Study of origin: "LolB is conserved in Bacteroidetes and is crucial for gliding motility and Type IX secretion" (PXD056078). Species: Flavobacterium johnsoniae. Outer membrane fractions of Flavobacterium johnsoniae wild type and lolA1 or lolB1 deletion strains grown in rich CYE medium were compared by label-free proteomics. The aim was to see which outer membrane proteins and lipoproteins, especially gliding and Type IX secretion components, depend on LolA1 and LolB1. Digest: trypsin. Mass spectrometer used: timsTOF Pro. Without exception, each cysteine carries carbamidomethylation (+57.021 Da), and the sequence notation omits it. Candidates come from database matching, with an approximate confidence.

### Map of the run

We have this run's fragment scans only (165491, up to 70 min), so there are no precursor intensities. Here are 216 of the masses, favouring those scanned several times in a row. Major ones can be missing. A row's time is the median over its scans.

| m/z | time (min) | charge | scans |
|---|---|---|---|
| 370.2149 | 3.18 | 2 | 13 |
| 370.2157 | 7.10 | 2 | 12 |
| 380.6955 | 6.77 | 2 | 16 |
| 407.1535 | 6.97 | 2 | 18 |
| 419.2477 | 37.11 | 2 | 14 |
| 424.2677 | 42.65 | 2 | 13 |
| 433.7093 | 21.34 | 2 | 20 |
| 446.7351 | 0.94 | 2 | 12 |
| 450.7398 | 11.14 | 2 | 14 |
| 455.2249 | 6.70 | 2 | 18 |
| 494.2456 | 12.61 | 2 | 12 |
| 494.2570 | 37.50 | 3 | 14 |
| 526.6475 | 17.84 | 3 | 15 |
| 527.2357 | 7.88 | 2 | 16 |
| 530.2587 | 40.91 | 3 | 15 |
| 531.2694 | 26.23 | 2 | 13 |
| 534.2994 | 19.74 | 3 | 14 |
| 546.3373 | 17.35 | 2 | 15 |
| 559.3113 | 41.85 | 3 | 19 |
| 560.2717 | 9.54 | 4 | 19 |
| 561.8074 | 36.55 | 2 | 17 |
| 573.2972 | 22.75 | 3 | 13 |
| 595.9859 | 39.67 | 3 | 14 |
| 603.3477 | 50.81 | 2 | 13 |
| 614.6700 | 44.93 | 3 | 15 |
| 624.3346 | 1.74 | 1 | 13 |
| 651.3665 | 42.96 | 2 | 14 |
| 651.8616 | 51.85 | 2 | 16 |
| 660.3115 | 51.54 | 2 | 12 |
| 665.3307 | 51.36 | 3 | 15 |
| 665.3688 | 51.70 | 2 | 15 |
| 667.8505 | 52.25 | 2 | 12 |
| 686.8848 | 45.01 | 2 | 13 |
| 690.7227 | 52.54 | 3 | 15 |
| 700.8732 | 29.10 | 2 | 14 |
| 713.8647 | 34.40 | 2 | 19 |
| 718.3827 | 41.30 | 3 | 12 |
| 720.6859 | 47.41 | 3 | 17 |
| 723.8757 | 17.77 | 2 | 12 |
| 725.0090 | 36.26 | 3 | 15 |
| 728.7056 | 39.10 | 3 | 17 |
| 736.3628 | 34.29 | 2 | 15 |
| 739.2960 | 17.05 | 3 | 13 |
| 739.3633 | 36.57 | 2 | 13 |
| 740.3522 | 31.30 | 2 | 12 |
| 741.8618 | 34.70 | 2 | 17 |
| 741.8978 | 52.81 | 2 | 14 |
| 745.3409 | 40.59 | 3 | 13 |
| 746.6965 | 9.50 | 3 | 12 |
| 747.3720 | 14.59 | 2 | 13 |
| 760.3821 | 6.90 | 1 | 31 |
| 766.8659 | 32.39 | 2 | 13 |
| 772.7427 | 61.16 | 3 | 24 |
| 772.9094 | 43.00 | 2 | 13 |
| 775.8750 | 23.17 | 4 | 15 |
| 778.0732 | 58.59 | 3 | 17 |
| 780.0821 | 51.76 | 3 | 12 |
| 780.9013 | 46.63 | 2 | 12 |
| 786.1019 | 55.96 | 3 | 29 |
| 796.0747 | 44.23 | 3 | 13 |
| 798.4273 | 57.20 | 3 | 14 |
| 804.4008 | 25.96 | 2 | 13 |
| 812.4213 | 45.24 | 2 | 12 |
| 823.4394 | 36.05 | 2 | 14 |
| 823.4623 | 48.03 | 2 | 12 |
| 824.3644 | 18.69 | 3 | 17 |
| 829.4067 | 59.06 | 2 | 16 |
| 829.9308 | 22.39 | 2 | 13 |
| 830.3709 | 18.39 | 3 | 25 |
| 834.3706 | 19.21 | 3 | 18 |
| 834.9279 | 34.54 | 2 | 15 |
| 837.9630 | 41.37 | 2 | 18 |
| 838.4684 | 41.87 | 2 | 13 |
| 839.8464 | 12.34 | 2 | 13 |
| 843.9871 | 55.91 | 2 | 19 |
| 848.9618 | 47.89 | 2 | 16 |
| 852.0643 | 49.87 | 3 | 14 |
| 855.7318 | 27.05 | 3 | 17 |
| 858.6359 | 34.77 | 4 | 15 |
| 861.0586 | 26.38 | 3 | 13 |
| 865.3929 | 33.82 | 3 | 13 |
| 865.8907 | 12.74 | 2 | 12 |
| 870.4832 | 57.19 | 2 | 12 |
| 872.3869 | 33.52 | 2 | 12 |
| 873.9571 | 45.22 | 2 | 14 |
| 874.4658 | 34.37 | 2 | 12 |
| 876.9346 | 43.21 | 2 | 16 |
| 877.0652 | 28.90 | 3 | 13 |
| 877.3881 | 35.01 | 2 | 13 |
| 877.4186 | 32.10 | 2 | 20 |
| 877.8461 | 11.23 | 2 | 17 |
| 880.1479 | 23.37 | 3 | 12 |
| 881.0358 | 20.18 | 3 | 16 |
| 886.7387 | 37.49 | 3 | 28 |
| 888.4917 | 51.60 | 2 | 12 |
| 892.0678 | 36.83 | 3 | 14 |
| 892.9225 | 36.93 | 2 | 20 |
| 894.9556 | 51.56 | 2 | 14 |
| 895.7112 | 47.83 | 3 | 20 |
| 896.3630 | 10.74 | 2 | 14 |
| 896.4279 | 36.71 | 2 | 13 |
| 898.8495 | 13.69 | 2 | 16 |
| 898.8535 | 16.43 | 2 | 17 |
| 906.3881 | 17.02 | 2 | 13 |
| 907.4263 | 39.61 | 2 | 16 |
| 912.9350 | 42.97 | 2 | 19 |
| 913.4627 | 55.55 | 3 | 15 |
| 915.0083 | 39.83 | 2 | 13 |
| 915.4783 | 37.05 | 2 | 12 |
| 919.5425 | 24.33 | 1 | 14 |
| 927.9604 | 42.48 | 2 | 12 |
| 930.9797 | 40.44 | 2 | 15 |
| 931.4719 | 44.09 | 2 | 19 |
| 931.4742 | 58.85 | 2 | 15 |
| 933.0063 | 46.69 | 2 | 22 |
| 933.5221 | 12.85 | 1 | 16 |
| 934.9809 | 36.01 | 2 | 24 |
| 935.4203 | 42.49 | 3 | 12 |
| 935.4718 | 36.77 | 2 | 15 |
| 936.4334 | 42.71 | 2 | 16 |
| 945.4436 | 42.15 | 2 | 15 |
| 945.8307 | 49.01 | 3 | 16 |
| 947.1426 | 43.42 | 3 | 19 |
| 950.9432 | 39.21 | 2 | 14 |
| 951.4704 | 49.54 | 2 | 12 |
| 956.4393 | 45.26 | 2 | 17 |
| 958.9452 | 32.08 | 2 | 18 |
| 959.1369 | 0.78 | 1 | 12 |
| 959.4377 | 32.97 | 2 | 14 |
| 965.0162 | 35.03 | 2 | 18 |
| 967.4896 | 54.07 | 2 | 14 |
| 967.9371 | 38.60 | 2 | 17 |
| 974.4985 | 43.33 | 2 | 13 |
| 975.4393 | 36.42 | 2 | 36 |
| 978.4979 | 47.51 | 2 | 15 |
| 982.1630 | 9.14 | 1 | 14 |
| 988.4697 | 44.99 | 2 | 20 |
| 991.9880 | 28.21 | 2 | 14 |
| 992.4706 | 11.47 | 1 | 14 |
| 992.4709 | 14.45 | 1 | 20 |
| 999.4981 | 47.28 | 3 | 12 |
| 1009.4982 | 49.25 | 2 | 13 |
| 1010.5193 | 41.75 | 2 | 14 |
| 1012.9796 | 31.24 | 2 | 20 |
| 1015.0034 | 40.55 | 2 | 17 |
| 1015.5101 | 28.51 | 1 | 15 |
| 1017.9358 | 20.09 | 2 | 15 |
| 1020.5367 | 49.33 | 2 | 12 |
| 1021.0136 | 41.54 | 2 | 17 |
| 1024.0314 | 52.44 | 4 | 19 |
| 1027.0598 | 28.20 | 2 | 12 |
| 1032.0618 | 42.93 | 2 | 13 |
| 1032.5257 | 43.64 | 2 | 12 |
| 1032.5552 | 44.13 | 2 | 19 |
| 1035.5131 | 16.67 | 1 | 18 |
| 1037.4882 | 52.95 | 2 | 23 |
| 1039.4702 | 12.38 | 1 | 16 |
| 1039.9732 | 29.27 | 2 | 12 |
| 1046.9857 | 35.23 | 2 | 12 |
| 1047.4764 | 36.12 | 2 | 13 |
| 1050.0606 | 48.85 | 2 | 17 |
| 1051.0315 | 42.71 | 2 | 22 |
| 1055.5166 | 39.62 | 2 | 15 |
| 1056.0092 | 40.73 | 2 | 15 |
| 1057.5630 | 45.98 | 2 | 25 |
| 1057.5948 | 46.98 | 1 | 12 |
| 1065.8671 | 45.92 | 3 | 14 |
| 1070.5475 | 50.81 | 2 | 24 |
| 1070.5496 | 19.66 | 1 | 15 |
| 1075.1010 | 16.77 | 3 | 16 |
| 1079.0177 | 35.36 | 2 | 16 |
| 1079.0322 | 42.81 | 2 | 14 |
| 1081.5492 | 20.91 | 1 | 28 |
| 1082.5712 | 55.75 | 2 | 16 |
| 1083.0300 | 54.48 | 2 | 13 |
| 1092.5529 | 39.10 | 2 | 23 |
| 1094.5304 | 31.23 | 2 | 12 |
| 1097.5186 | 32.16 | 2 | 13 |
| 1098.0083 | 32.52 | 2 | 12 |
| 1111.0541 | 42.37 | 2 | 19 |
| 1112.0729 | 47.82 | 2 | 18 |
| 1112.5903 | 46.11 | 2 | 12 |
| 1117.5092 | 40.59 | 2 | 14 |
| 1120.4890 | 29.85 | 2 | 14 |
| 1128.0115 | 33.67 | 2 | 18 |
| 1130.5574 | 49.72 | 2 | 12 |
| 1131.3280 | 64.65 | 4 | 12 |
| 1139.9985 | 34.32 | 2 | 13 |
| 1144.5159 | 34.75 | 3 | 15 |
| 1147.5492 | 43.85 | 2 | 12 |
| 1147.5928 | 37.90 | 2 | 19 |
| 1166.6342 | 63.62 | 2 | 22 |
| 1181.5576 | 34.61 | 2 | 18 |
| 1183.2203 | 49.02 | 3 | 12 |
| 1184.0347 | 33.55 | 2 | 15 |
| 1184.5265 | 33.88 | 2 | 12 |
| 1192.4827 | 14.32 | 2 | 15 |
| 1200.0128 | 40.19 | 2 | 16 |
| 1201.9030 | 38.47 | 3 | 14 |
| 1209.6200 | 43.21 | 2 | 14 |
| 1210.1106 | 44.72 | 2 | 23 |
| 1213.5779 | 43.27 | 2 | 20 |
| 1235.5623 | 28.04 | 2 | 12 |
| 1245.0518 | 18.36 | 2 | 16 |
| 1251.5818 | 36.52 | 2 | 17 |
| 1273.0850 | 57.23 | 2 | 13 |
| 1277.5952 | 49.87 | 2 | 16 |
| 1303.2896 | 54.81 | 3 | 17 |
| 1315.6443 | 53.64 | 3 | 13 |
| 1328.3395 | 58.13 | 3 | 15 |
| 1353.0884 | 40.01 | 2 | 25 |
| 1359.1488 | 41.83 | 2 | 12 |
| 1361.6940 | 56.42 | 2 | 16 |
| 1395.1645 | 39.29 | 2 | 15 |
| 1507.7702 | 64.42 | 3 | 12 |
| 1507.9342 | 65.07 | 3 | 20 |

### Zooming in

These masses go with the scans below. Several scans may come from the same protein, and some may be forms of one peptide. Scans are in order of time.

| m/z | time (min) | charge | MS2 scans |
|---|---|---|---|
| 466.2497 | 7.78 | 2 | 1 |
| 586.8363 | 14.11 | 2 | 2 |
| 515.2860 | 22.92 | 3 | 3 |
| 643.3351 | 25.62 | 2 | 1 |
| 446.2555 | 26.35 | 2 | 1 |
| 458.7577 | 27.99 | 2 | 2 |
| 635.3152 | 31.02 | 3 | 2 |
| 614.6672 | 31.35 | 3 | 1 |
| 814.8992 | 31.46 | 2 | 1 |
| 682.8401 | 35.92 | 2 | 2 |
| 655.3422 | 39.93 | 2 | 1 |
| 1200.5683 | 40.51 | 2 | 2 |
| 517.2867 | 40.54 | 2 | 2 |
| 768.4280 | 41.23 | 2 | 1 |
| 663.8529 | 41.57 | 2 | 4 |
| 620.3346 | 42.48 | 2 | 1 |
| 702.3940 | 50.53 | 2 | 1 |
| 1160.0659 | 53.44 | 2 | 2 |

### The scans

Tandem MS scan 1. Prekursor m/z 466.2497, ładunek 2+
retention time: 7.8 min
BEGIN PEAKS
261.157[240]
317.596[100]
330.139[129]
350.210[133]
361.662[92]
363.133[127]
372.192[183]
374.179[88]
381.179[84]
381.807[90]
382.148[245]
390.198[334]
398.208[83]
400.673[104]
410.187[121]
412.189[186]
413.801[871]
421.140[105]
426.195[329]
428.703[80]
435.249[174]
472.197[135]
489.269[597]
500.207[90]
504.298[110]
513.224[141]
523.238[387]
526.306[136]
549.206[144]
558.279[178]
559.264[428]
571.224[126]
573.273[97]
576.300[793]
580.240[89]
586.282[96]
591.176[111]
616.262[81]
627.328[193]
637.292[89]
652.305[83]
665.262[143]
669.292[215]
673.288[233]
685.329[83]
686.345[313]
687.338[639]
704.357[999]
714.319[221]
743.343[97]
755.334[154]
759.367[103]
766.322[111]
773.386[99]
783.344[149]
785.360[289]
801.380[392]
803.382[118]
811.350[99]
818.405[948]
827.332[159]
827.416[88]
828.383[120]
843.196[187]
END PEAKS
Likeliest peptide: INQSVENK
Probability correct: 99%
Interpreted peaks: y2 261.157, internal NQS 330.139, y3-H2O 372.192, y3 390.198, b4-NH3 426.195, y4 489.269, y5 576.300, y6-H2O 686.345, y6-NH3 687.338, y6 704.357, y7-NH3 801.380, y7 818.405

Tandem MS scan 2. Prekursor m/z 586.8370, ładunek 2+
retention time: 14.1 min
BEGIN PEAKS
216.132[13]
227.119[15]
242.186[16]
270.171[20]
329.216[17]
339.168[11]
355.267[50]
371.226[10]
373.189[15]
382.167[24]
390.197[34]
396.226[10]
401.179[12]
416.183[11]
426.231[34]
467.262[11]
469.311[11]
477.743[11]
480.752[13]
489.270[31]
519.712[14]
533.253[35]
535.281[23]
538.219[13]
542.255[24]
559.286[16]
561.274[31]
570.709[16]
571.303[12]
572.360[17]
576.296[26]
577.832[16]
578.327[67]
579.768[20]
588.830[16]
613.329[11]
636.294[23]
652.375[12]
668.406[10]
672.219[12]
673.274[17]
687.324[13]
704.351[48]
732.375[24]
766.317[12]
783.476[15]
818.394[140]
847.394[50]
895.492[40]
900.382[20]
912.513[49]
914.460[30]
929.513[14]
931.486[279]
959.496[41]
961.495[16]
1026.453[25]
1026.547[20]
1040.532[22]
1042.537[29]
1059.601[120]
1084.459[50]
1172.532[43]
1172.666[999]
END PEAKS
Relative to scan 1, the neutral mass is about 241.17 Da heavier. Shared peaks include scan 1's y3, y4, y5, y6 and y7.
Likeliest peptide: IKINQSVENK
Probability correct: 99%
Interpreted peaks: b2 242.186, b3 355.267, y3 390.197, b4 469.311, y4 489.270, y5 576.296, precursor-H2O++ 577.832, precursor-NH3++ 578.327, y6-NH3 687.324, y6 704.351, b7 783.476, y7 818.394, b8-NH3 895.492, b8 912.513, y8-NH3 914.460, y8 931.486, b9 1026.547, y9-NH3 1042.537, precursor 1172.666

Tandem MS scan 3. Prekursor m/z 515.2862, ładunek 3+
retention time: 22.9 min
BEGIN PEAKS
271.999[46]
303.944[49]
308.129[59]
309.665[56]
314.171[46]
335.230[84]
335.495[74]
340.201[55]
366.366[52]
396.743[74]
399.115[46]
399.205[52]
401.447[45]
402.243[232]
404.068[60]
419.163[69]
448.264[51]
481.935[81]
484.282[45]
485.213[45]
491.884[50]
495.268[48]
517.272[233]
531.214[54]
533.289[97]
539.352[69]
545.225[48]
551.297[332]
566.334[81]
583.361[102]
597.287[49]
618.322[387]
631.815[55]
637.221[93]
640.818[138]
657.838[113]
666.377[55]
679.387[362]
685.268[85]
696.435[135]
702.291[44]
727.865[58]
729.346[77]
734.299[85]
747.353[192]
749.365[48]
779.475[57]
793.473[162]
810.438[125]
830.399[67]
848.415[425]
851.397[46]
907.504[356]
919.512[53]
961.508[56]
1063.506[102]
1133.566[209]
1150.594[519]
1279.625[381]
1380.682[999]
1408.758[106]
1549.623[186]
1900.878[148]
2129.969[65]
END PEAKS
Likeliest peptide: LKNQVITETDLNR
Probability correct: 99%
Interpreted peaks: y5++ 309.665, y3 402.243, b4 484.282, y4 517.272, b5-NH3 566.334, b5 583.361, y5 618.322, b6 696.435, y6-H2O 729.346, y6 747.353, b7-H2O 779.475, y7-H2O 830.399, y7 848.415, y8 961.508
Probably co-isolated: YTENEDIKTFAGR (3+, m/z 515.25): y5 551.297, y6 679.387, y8 907.504, y11 1279.625, y12 1380.682

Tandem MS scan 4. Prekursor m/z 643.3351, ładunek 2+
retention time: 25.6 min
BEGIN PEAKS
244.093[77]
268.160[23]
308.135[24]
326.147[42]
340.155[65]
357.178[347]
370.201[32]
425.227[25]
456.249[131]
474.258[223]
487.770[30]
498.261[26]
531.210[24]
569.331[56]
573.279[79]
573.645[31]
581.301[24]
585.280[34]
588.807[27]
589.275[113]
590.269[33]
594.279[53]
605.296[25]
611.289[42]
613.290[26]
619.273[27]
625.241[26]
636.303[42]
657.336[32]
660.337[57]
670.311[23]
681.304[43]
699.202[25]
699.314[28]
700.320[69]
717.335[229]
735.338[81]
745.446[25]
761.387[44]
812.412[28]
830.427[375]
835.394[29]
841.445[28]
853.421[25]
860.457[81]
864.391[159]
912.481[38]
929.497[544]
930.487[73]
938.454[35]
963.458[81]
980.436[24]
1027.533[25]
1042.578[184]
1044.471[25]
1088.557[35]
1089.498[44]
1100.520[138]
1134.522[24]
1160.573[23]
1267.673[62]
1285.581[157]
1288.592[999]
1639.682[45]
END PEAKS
Likeliest peptide: NEIVIQDPTEK
Probability correct: 99%
Interpreted peaks: b2 244.093, b3-NH3 340.155, b3 357.178, b4 456.249, y4 474.258, b5 569.331, y6-NH3 700.320, y6 717.335, b7 812.412, y7 830.427, y8 929.497, y9 1042.578

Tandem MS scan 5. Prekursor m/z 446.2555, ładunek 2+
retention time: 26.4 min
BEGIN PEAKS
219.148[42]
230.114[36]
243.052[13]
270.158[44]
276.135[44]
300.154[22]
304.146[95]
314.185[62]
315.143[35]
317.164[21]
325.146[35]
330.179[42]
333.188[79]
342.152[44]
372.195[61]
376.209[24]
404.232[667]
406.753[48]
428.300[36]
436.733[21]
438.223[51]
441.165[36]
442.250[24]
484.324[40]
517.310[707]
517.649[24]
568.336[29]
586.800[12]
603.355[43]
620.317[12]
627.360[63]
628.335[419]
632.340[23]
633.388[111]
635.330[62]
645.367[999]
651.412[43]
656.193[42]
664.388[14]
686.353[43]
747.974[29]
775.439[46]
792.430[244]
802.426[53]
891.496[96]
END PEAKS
Likeliest peptide: VFQLAGTR
Probability correct: 99%
Interpreted peaks: a2 219.148, internal AGT 230.114, internal FQ 276.135, y6-H2O++ 314.185, y3 333.188, y5 517.310, y6-H2O 627.360, y6-NH3 628.335, y6 645.367, y7 792.430

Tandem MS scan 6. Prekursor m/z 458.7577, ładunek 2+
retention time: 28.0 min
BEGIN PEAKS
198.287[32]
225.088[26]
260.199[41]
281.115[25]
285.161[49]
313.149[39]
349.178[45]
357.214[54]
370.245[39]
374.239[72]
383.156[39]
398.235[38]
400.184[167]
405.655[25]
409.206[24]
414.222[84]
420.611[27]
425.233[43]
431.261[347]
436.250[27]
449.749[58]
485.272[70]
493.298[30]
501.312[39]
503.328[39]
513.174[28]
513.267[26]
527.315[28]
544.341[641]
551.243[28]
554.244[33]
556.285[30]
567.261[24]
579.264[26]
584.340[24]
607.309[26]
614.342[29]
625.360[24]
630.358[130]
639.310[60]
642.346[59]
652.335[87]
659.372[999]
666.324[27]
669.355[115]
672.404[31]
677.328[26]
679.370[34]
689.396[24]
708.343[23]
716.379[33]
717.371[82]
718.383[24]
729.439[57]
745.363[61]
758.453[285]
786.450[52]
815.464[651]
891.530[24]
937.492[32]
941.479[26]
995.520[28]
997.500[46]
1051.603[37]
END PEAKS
Likeliest peptide: TGVDLGNLK
Probability correct: 99%
Interpreted peaks: y2 260.199, y3-NH3 357.214, y3 374.239, internal DLGN 400.184, y4 431.261, precursor-H2O++ 449.749, y5-NH3 527.315, y5 544.341, b7-H2O 639.310, y6-NH3 642.346, y6 659.372, y7 758.453, y8 815.464

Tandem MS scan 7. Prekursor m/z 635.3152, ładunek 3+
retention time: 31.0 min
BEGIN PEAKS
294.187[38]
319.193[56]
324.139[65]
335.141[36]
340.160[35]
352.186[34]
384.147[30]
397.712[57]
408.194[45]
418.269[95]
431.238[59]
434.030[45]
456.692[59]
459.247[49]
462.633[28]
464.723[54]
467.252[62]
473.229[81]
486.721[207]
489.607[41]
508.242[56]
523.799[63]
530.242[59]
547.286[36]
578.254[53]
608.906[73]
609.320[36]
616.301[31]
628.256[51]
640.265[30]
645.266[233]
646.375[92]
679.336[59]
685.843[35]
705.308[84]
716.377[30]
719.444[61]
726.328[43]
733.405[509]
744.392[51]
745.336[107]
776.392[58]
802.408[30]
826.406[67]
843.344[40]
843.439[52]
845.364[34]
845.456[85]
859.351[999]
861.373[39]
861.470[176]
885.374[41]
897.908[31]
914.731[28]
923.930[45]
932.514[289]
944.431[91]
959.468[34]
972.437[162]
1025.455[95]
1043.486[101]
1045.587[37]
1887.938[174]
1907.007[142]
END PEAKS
Likeliest peptide: SQHYEVDIAQSDIVTAK
Probability correct: 99%
Interpreted peaks: y3 319.193, b3-H2O 335.141, y4 418.269, y8++ 431.238, b8++ 486.721, b5 645.266, y6 646.375, y7-NH3 716.377, b6-H2O 726.328, y7 733.405, y14++ 776.392, b7 859.351, y8 861.470, y9 932.514, b8 972.437, b9-H2O 1025.455, b9 1043.486, y10 1045.587

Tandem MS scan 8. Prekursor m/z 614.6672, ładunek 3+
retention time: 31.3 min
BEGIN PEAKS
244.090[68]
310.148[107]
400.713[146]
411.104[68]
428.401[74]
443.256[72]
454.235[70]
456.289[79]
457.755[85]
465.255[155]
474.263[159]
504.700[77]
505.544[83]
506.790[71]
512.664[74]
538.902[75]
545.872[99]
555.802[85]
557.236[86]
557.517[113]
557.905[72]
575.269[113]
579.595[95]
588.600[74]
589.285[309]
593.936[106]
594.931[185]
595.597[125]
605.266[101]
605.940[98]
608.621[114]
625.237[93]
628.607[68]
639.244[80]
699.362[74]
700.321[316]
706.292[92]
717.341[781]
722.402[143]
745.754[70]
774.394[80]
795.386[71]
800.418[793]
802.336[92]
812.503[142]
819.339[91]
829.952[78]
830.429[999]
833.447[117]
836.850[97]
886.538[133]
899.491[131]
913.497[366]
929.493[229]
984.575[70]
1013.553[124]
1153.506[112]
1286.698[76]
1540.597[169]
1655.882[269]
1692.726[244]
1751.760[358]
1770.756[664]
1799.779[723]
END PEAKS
Relative to scan 4, this peptide measures about 556.32 Da heavier. The peaks in common include that scan's y4, y6, y7 and y8. Shifted by that mass: that scan's b2 to 800.418 (b7 here), b3 to 913.497 (b8 here).
Likeliest peptide: SVEIKNEIVIQDPTEK
Probability correct: 90%
Interpreted peaks: b7++ 400.713, internal IQDP 454.235, y8++ 465.255, y4 474.263, b9++ 506.790, y5 589.285, y6-NH3 700.321, y6 717.341, b7 800.418, y7 830.429, b8 913.497, y8 929.493, y14 1655.882

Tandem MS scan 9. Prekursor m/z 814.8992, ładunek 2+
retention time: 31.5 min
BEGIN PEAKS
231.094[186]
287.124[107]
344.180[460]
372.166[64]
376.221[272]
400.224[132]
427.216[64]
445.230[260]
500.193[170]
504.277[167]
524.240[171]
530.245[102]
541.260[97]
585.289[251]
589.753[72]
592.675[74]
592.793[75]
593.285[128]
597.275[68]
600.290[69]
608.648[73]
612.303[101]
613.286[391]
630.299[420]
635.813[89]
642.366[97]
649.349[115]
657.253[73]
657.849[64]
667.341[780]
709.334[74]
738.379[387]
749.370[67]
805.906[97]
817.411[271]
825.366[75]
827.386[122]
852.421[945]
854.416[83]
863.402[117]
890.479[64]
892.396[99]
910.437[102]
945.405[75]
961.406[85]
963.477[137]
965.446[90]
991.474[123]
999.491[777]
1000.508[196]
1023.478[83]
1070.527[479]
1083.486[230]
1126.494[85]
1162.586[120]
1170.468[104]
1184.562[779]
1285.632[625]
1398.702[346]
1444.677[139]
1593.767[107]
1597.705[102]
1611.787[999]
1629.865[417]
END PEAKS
Likeliest peptide: TEITNAFNAYQTQK
Probability correct: 99%
Interpreted peaks: b2 231.094, b3 344.180, y3 376.221, b4-H2O 427.216, b4 445.230, y4 504.277, b5-H2O 541.260, y10++ 592.793, b6-H2O 612.303, b6-NH3 613.286, y5 667.341, y6 738.379, y7 852.421, y8 999.491, y9 1070.527, y10 1184.562, y11 1285.632, y12 1398.702

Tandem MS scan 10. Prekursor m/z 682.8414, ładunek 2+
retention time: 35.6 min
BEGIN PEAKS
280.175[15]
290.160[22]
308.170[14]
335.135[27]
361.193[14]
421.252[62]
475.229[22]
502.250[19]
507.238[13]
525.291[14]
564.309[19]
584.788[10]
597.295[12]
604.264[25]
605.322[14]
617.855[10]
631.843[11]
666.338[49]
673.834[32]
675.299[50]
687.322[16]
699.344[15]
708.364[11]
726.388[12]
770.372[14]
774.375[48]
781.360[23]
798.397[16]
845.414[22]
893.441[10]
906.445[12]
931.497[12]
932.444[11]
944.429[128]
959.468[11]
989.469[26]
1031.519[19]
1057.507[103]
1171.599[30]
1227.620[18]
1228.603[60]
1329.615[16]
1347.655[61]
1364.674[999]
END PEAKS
Likeliest peptide: HGLIYDAAYWR
Probability correct: 99%
Interpreted peaks: a3 280.175, b3-H2O 290.160, b3 308.170, y2 361.193, b4 421.252, y3-NH3 507.238, y5 666.338, precursor-H2O++ 673.834, b6 699.344, b7 770.372, y6 781.360, y7 944.429, y8 1057.507, y10 1227.620, precursor 1364.674
Probably co-isolated: TVLANSGTAIMGSAVAEGENR (3+, m/z 683.34): y5 604.264, y6 675.299, y7 774.375, y8 845.414, y9 932.444

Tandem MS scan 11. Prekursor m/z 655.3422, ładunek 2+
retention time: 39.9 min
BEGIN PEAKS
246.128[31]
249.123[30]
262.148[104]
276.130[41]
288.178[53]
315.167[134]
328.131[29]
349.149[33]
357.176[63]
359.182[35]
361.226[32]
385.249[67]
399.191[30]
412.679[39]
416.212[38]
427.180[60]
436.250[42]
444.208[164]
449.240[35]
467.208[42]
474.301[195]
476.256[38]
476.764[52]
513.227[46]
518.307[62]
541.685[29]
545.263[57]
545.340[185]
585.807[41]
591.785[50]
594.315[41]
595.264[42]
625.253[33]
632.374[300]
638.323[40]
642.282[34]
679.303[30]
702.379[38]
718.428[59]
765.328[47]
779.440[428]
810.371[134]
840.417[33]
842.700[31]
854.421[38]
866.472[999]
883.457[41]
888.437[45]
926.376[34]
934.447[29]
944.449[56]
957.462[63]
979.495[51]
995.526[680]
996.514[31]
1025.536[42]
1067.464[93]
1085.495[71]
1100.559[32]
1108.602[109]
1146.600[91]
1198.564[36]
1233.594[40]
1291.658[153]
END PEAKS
Likeliest peptide: SNLESFSALVSR
Probability correct: 99%
Interpreted peaks: y2 262.148, b3 315.167, internal NLE 357.176, y3 361.226, a4 416.212, b4-NH3 427.180, b4 444.208, y4 474.301, b5-H2O 513.227, y5 545.340, y6 632.374, b7 765.328, y7 779.440, y8 866.472, y9 995.526, y10 1108.602

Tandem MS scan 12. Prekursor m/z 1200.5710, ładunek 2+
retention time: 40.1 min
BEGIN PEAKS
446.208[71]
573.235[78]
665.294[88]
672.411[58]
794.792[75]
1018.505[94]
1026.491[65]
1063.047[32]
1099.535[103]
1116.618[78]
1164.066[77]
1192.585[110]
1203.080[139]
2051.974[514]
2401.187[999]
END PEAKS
Likeliest peptide: NYAPNTGFFNSANTQTNLQLGK
Probability correct: 45%
Interpreted peaks: b4 446.208, y6 672.411, y19++ 1026.491, y10 1116.618, y19 2051.974

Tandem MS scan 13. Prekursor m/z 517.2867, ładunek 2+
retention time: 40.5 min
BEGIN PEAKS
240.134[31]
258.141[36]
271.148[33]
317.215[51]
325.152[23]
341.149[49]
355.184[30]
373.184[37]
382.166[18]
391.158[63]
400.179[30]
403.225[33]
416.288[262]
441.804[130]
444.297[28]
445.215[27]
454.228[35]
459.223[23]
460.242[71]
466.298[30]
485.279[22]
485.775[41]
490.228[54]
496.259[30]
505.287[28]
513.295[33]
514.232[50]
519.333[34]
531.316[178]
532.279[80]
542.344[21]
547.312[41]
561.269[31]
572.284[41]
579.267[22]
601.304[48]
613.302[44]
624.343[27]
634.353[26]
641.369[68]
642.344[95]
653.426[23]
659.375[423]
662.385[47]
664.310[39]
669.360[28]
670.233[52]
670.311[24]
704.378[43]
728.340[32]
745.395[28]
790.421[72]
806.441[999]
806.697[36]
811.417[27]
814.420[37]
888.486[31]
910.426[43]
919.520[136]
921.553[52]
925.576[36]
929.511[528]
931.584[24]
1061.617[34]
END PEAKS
Likeliest peptide: NLFQDVGLK
Probability correct: 99%
Interpreted peaks: y3 317.215, y4 416.288, internal FQDV 490.228, y5-H2O 513.295, y5 531.316, y6-H2O 641.369, y6-NH3 642.344, y6 659.375, y7 806.441, y8 919.520

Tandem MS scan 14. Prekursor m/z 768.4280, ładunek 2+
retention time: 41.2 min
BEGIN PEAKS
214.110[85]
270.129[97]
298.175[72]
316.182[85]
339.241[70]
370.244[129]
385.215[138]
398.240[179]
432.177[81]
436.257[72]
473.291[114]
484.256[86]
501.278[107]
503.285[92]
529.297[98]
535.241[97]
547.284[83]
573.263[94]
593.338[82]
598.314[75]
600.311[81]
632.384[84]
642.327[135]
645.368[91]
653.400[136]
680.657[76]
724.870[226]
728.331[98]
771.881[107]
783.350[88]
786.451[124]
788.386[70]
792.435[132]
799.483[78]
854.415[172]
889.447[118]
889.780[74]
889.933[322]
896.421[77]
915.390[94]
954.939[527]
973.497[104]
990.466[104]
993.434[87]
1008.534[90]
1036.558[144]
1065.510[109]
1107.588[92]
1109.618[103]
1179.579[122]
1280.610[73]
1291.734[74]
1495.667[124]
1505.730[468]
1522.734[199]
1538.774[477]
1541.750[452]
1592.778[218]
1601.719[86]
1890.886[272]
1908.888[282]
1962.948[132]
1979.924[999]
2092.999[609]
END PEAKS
Likeliest peptide: TTLLANQYTLEIR
Probability correct: 90%
Interpreted peaks: b3-H2O 298.175, b3 316.182, y8 1036.558, y9 1107.588

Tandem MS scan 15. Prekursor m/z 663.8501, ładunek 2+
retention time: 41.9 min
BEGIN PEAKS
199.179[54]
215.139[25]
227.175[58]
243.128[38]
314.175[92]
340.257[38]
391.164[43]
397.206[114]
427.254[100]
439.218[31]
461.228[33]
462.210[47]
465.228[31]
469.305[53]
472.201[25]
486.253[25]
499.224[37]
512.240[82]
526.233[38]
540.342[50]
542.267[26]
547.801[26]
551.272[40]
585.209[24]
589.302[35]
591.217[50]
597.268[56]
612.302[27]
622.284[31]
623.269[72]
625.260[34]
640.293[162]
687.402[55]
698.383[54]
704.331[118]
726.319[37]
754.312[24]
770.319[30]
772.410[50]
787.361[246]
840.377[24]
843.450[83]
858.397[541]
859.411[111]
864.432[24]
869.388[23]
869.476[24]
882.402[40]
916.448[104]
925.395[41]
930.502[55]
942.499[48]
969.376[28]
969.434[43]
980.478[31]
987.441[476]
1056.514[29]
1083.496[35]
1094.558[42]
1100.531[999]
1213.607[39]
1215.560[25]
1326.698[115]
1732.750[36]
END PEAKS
Likeliest peptide: LILEAFQDYKS
Probability correct: 99%
Interpreted peaks: a2 199.179, b2 227.175, b3 340.257, internal FQD 391.164, y3 397.206, internal ILEA 427.254, b4 469.305, y4 512.240, b5 540.342, y5-H2O 622.284, y5-NH3 623.269, y5 640.293, b6 687.402, y6 787.361, y7-H2O 840.377, y7 858.397, b8 930.502, y8-H2O 969.434, y8 987.441, y9-NH3 1083.496, y9 1100.531, y10 1213.607, precursor 1326.698

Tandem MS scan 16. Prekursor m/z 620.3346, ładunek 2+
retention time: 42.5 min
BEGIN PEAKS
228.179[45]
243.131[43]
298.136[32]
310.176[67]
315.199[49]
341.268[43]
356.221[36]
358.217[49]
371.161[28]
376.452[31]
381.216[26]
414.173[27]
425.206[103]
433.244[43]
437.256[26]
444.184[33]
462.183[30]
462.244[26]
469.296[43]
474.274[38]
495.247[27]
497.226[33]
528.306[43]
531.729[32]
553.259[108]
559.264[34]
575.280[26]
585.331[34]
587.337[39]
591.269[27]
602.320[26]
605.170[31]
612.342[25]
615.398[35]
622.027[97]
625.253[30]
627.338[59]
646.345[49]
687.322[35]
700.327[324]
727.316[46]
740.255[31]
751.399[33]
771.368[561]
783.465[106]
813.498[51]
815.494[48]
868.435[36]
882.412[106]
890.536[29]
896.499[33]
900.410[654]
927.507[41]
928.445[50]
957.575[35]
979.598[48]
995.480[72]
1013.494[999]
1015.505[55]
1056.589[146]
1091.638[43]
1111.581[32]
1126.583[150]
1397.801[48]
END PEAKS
Against scan 15, this peptide measures about 87.03 Da lighter. The peaks in common include that scan's b4. Moved by the same mass: scan 15's y3 to 310.176 (y2 here), y4 to 425.206 (y3 here), y5 to 553.259 (y4 here), y6 to 700.327 (y5 here), y7 to 771.368 (y6 here).
Likeliest peptide: LILEAFQDYK
Probability correct: 99%
Interpreted peaks: y2 310.176, internal ILE 356.221, y3 425.206, b4 469.296, y4 553.259, y5 700.327, y6 771.368, y7-H2O 882.412, y7 900.410, y8-H2O 995.480, y8 1013.494, y9 1126.583

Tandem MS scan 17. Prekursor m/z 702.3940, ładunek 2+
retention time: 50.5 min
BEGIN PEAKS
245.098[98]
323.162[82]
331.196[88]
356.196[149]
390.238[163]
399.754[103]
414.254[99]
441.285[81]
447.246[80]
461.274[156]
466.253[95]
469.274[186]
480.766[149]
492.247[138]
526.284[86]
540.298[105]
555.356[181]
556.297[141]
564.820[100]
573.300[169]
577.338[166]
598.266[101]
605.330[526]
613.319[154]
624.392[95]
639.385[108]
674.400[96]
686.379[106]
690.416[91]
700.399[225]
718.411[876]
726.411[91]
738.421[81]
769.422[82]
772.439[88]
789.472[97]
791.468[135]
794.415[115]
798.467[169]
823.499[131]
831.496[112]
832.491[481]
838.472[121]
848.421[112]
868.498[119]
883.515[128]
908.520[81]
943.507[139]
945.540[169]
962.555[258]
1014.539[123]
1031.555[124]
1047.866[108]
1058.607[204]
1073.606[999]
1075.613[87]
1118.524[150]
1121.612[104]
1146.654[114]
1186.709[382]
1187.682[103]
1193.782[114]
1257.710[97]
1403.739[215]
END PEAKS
Likeliest peptide: LLYASGLINQIAQ
Probability correct: 99%
Interpreted peaks: y3 331.196, b3 390.238, b4 461.274, internal LINQ 469.274, y5 573.300, b6 605.330, y6 686.379, a7 690.416, b7-H2O 700.399, b7 718.411, b8 831.496, y9 943.507, b9 945.540, y10 1014.539, b10 1073.606, b12 1257.710

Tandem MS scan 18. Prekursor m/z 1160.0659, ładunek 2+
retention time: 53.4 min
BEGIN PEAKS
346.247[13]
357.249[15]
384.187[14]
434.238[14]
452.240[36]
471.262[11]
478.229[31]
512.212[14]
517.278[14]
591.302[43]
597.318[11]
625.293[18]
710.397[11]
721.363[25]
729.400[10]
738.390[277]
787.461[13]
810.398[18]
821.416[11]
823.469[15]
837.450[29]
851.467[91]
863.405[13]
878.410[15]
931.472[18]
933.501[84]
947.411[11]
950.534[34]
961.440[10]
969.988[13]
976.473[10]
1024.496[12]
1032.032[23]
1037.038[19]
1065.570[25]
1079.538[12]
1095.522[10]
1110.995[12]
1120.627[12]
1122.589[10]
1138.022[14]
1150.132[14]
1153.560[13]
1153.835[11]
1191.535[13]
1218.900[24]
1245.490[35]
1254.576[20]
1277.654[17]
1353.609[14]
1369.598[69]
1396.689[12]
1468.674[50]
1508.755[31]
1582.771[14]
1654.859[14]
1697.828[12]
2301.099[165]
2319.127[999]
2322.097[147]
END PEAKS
Likeliest peptide: YSNIFIIVDTETNEYCLPK
Probability correct: 99%
Interpreted peaks: y3 357.249, b4 478.229, y4 517.278, b5 625.293, b6-NH3 721.363, b6 738.390, a7 823.469, b7 851.467, b8-NH3 933.501, b8 950.534, y8 1024.496, b9 1065.570, y10 1254.576, b11-H2O 1277.654, y11 1369.598, b12 1396.689, y12 1468.674, precursor 2319.127

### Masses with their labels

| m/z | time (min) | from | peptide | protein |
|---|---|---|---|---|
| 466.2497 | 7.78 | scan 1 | INQSVENK | 3-dehydroquinate synthase (A0A1M5UYG7) |
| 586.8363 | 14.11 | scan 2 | IKINQSVENK | 3-dehydroquinate synthase (A0A1M5UYG7) |
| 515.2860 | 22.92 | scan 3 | LKNQVITETDLNR | Outer membrane efflux protein (A5FBD6) |
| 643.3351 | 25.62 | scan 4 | NEIVIQDPTEK | 3-dehydroquinate synthase (A0A1M5UYG7) |
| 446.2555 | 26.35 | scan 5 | VFQLAGTR | Outer membrane efflux protein (A5FBD6) |
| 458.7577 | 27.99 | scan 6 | TGVDLGNLK | 3-dehydroquinate synthase (A0A1M5UYG7) |
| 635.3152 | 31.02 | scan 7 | SQHYEVDIAQSDIVTAK | Outer membrane efflux protein (A5FBD6) |
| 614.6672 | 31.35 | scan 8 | SVEIKNEIVIQDPTEK | 3-dehydroquinate synthase (A0A1M5UYG7) |
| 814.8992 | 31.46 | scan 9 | TEITNAFNAYQTQK | Outer membrane efflux protein (A5FBD6) |
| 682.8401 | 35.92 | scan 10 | HGLIYDAAYWR | 3-dehydroquinate synthase (A0A1M5UYG7) |
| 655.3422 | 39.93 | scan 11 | SNLESFSALVSR | Outer membrane efflux protein (A5FBD6) |
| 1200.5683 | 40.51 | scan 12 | NYAPNTGFFNSANTQTNLQLGK (only a guess) | Outer membrane efflux protein (A5FBD6), if the peptide is right |
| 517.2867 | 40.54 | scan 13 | NLFQDVGLK | Outer membrane efflux protein (A5FBD6) |
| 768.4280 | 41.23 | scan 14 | TTLLANQYTLEIR | Outer membrane efflux protein (A5FBD6) |
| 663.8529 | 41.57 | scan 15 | LILEAFQDYKS | 3-dehydroquinate synthase (A0A1M5UYG7) |
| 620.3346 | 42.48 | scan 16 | LILEAFQDYK | 3-dehydroquinate synthase (A0A1M5UYG7) |
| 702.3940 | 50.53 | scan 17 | LLYASGLINQIAQ | Outer membrane efflux protein (A5FBD6) |
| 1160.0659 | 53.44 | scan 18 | YSNIFIIVDTETNEYCLPK | 3-dehydroquinate synthase (A0A1M5UYG7) |

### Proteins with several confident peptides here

- Scans 1, 2, 4, 6, 8, 10, 15, 16 and 18: 9 peptides of 3-dehydroquinate synthase (SAMN05444388_11541, A0A1M5UYG7). These scans cover residues 39-57, 147-155, 192-202, 222-237 and 344-364 of its 364 residues.
- Scans 3, 5, 7, 9, 11, 13, 14 and 17: 8 peptides of Outer membrane efflux protein (Fjoh_4485, A5FBD6). These scans cover residues 43-59, 100-107, 131-139, 171-196, 330-355 and 405-417 of its 417 residues. Scan 12 may belong here too.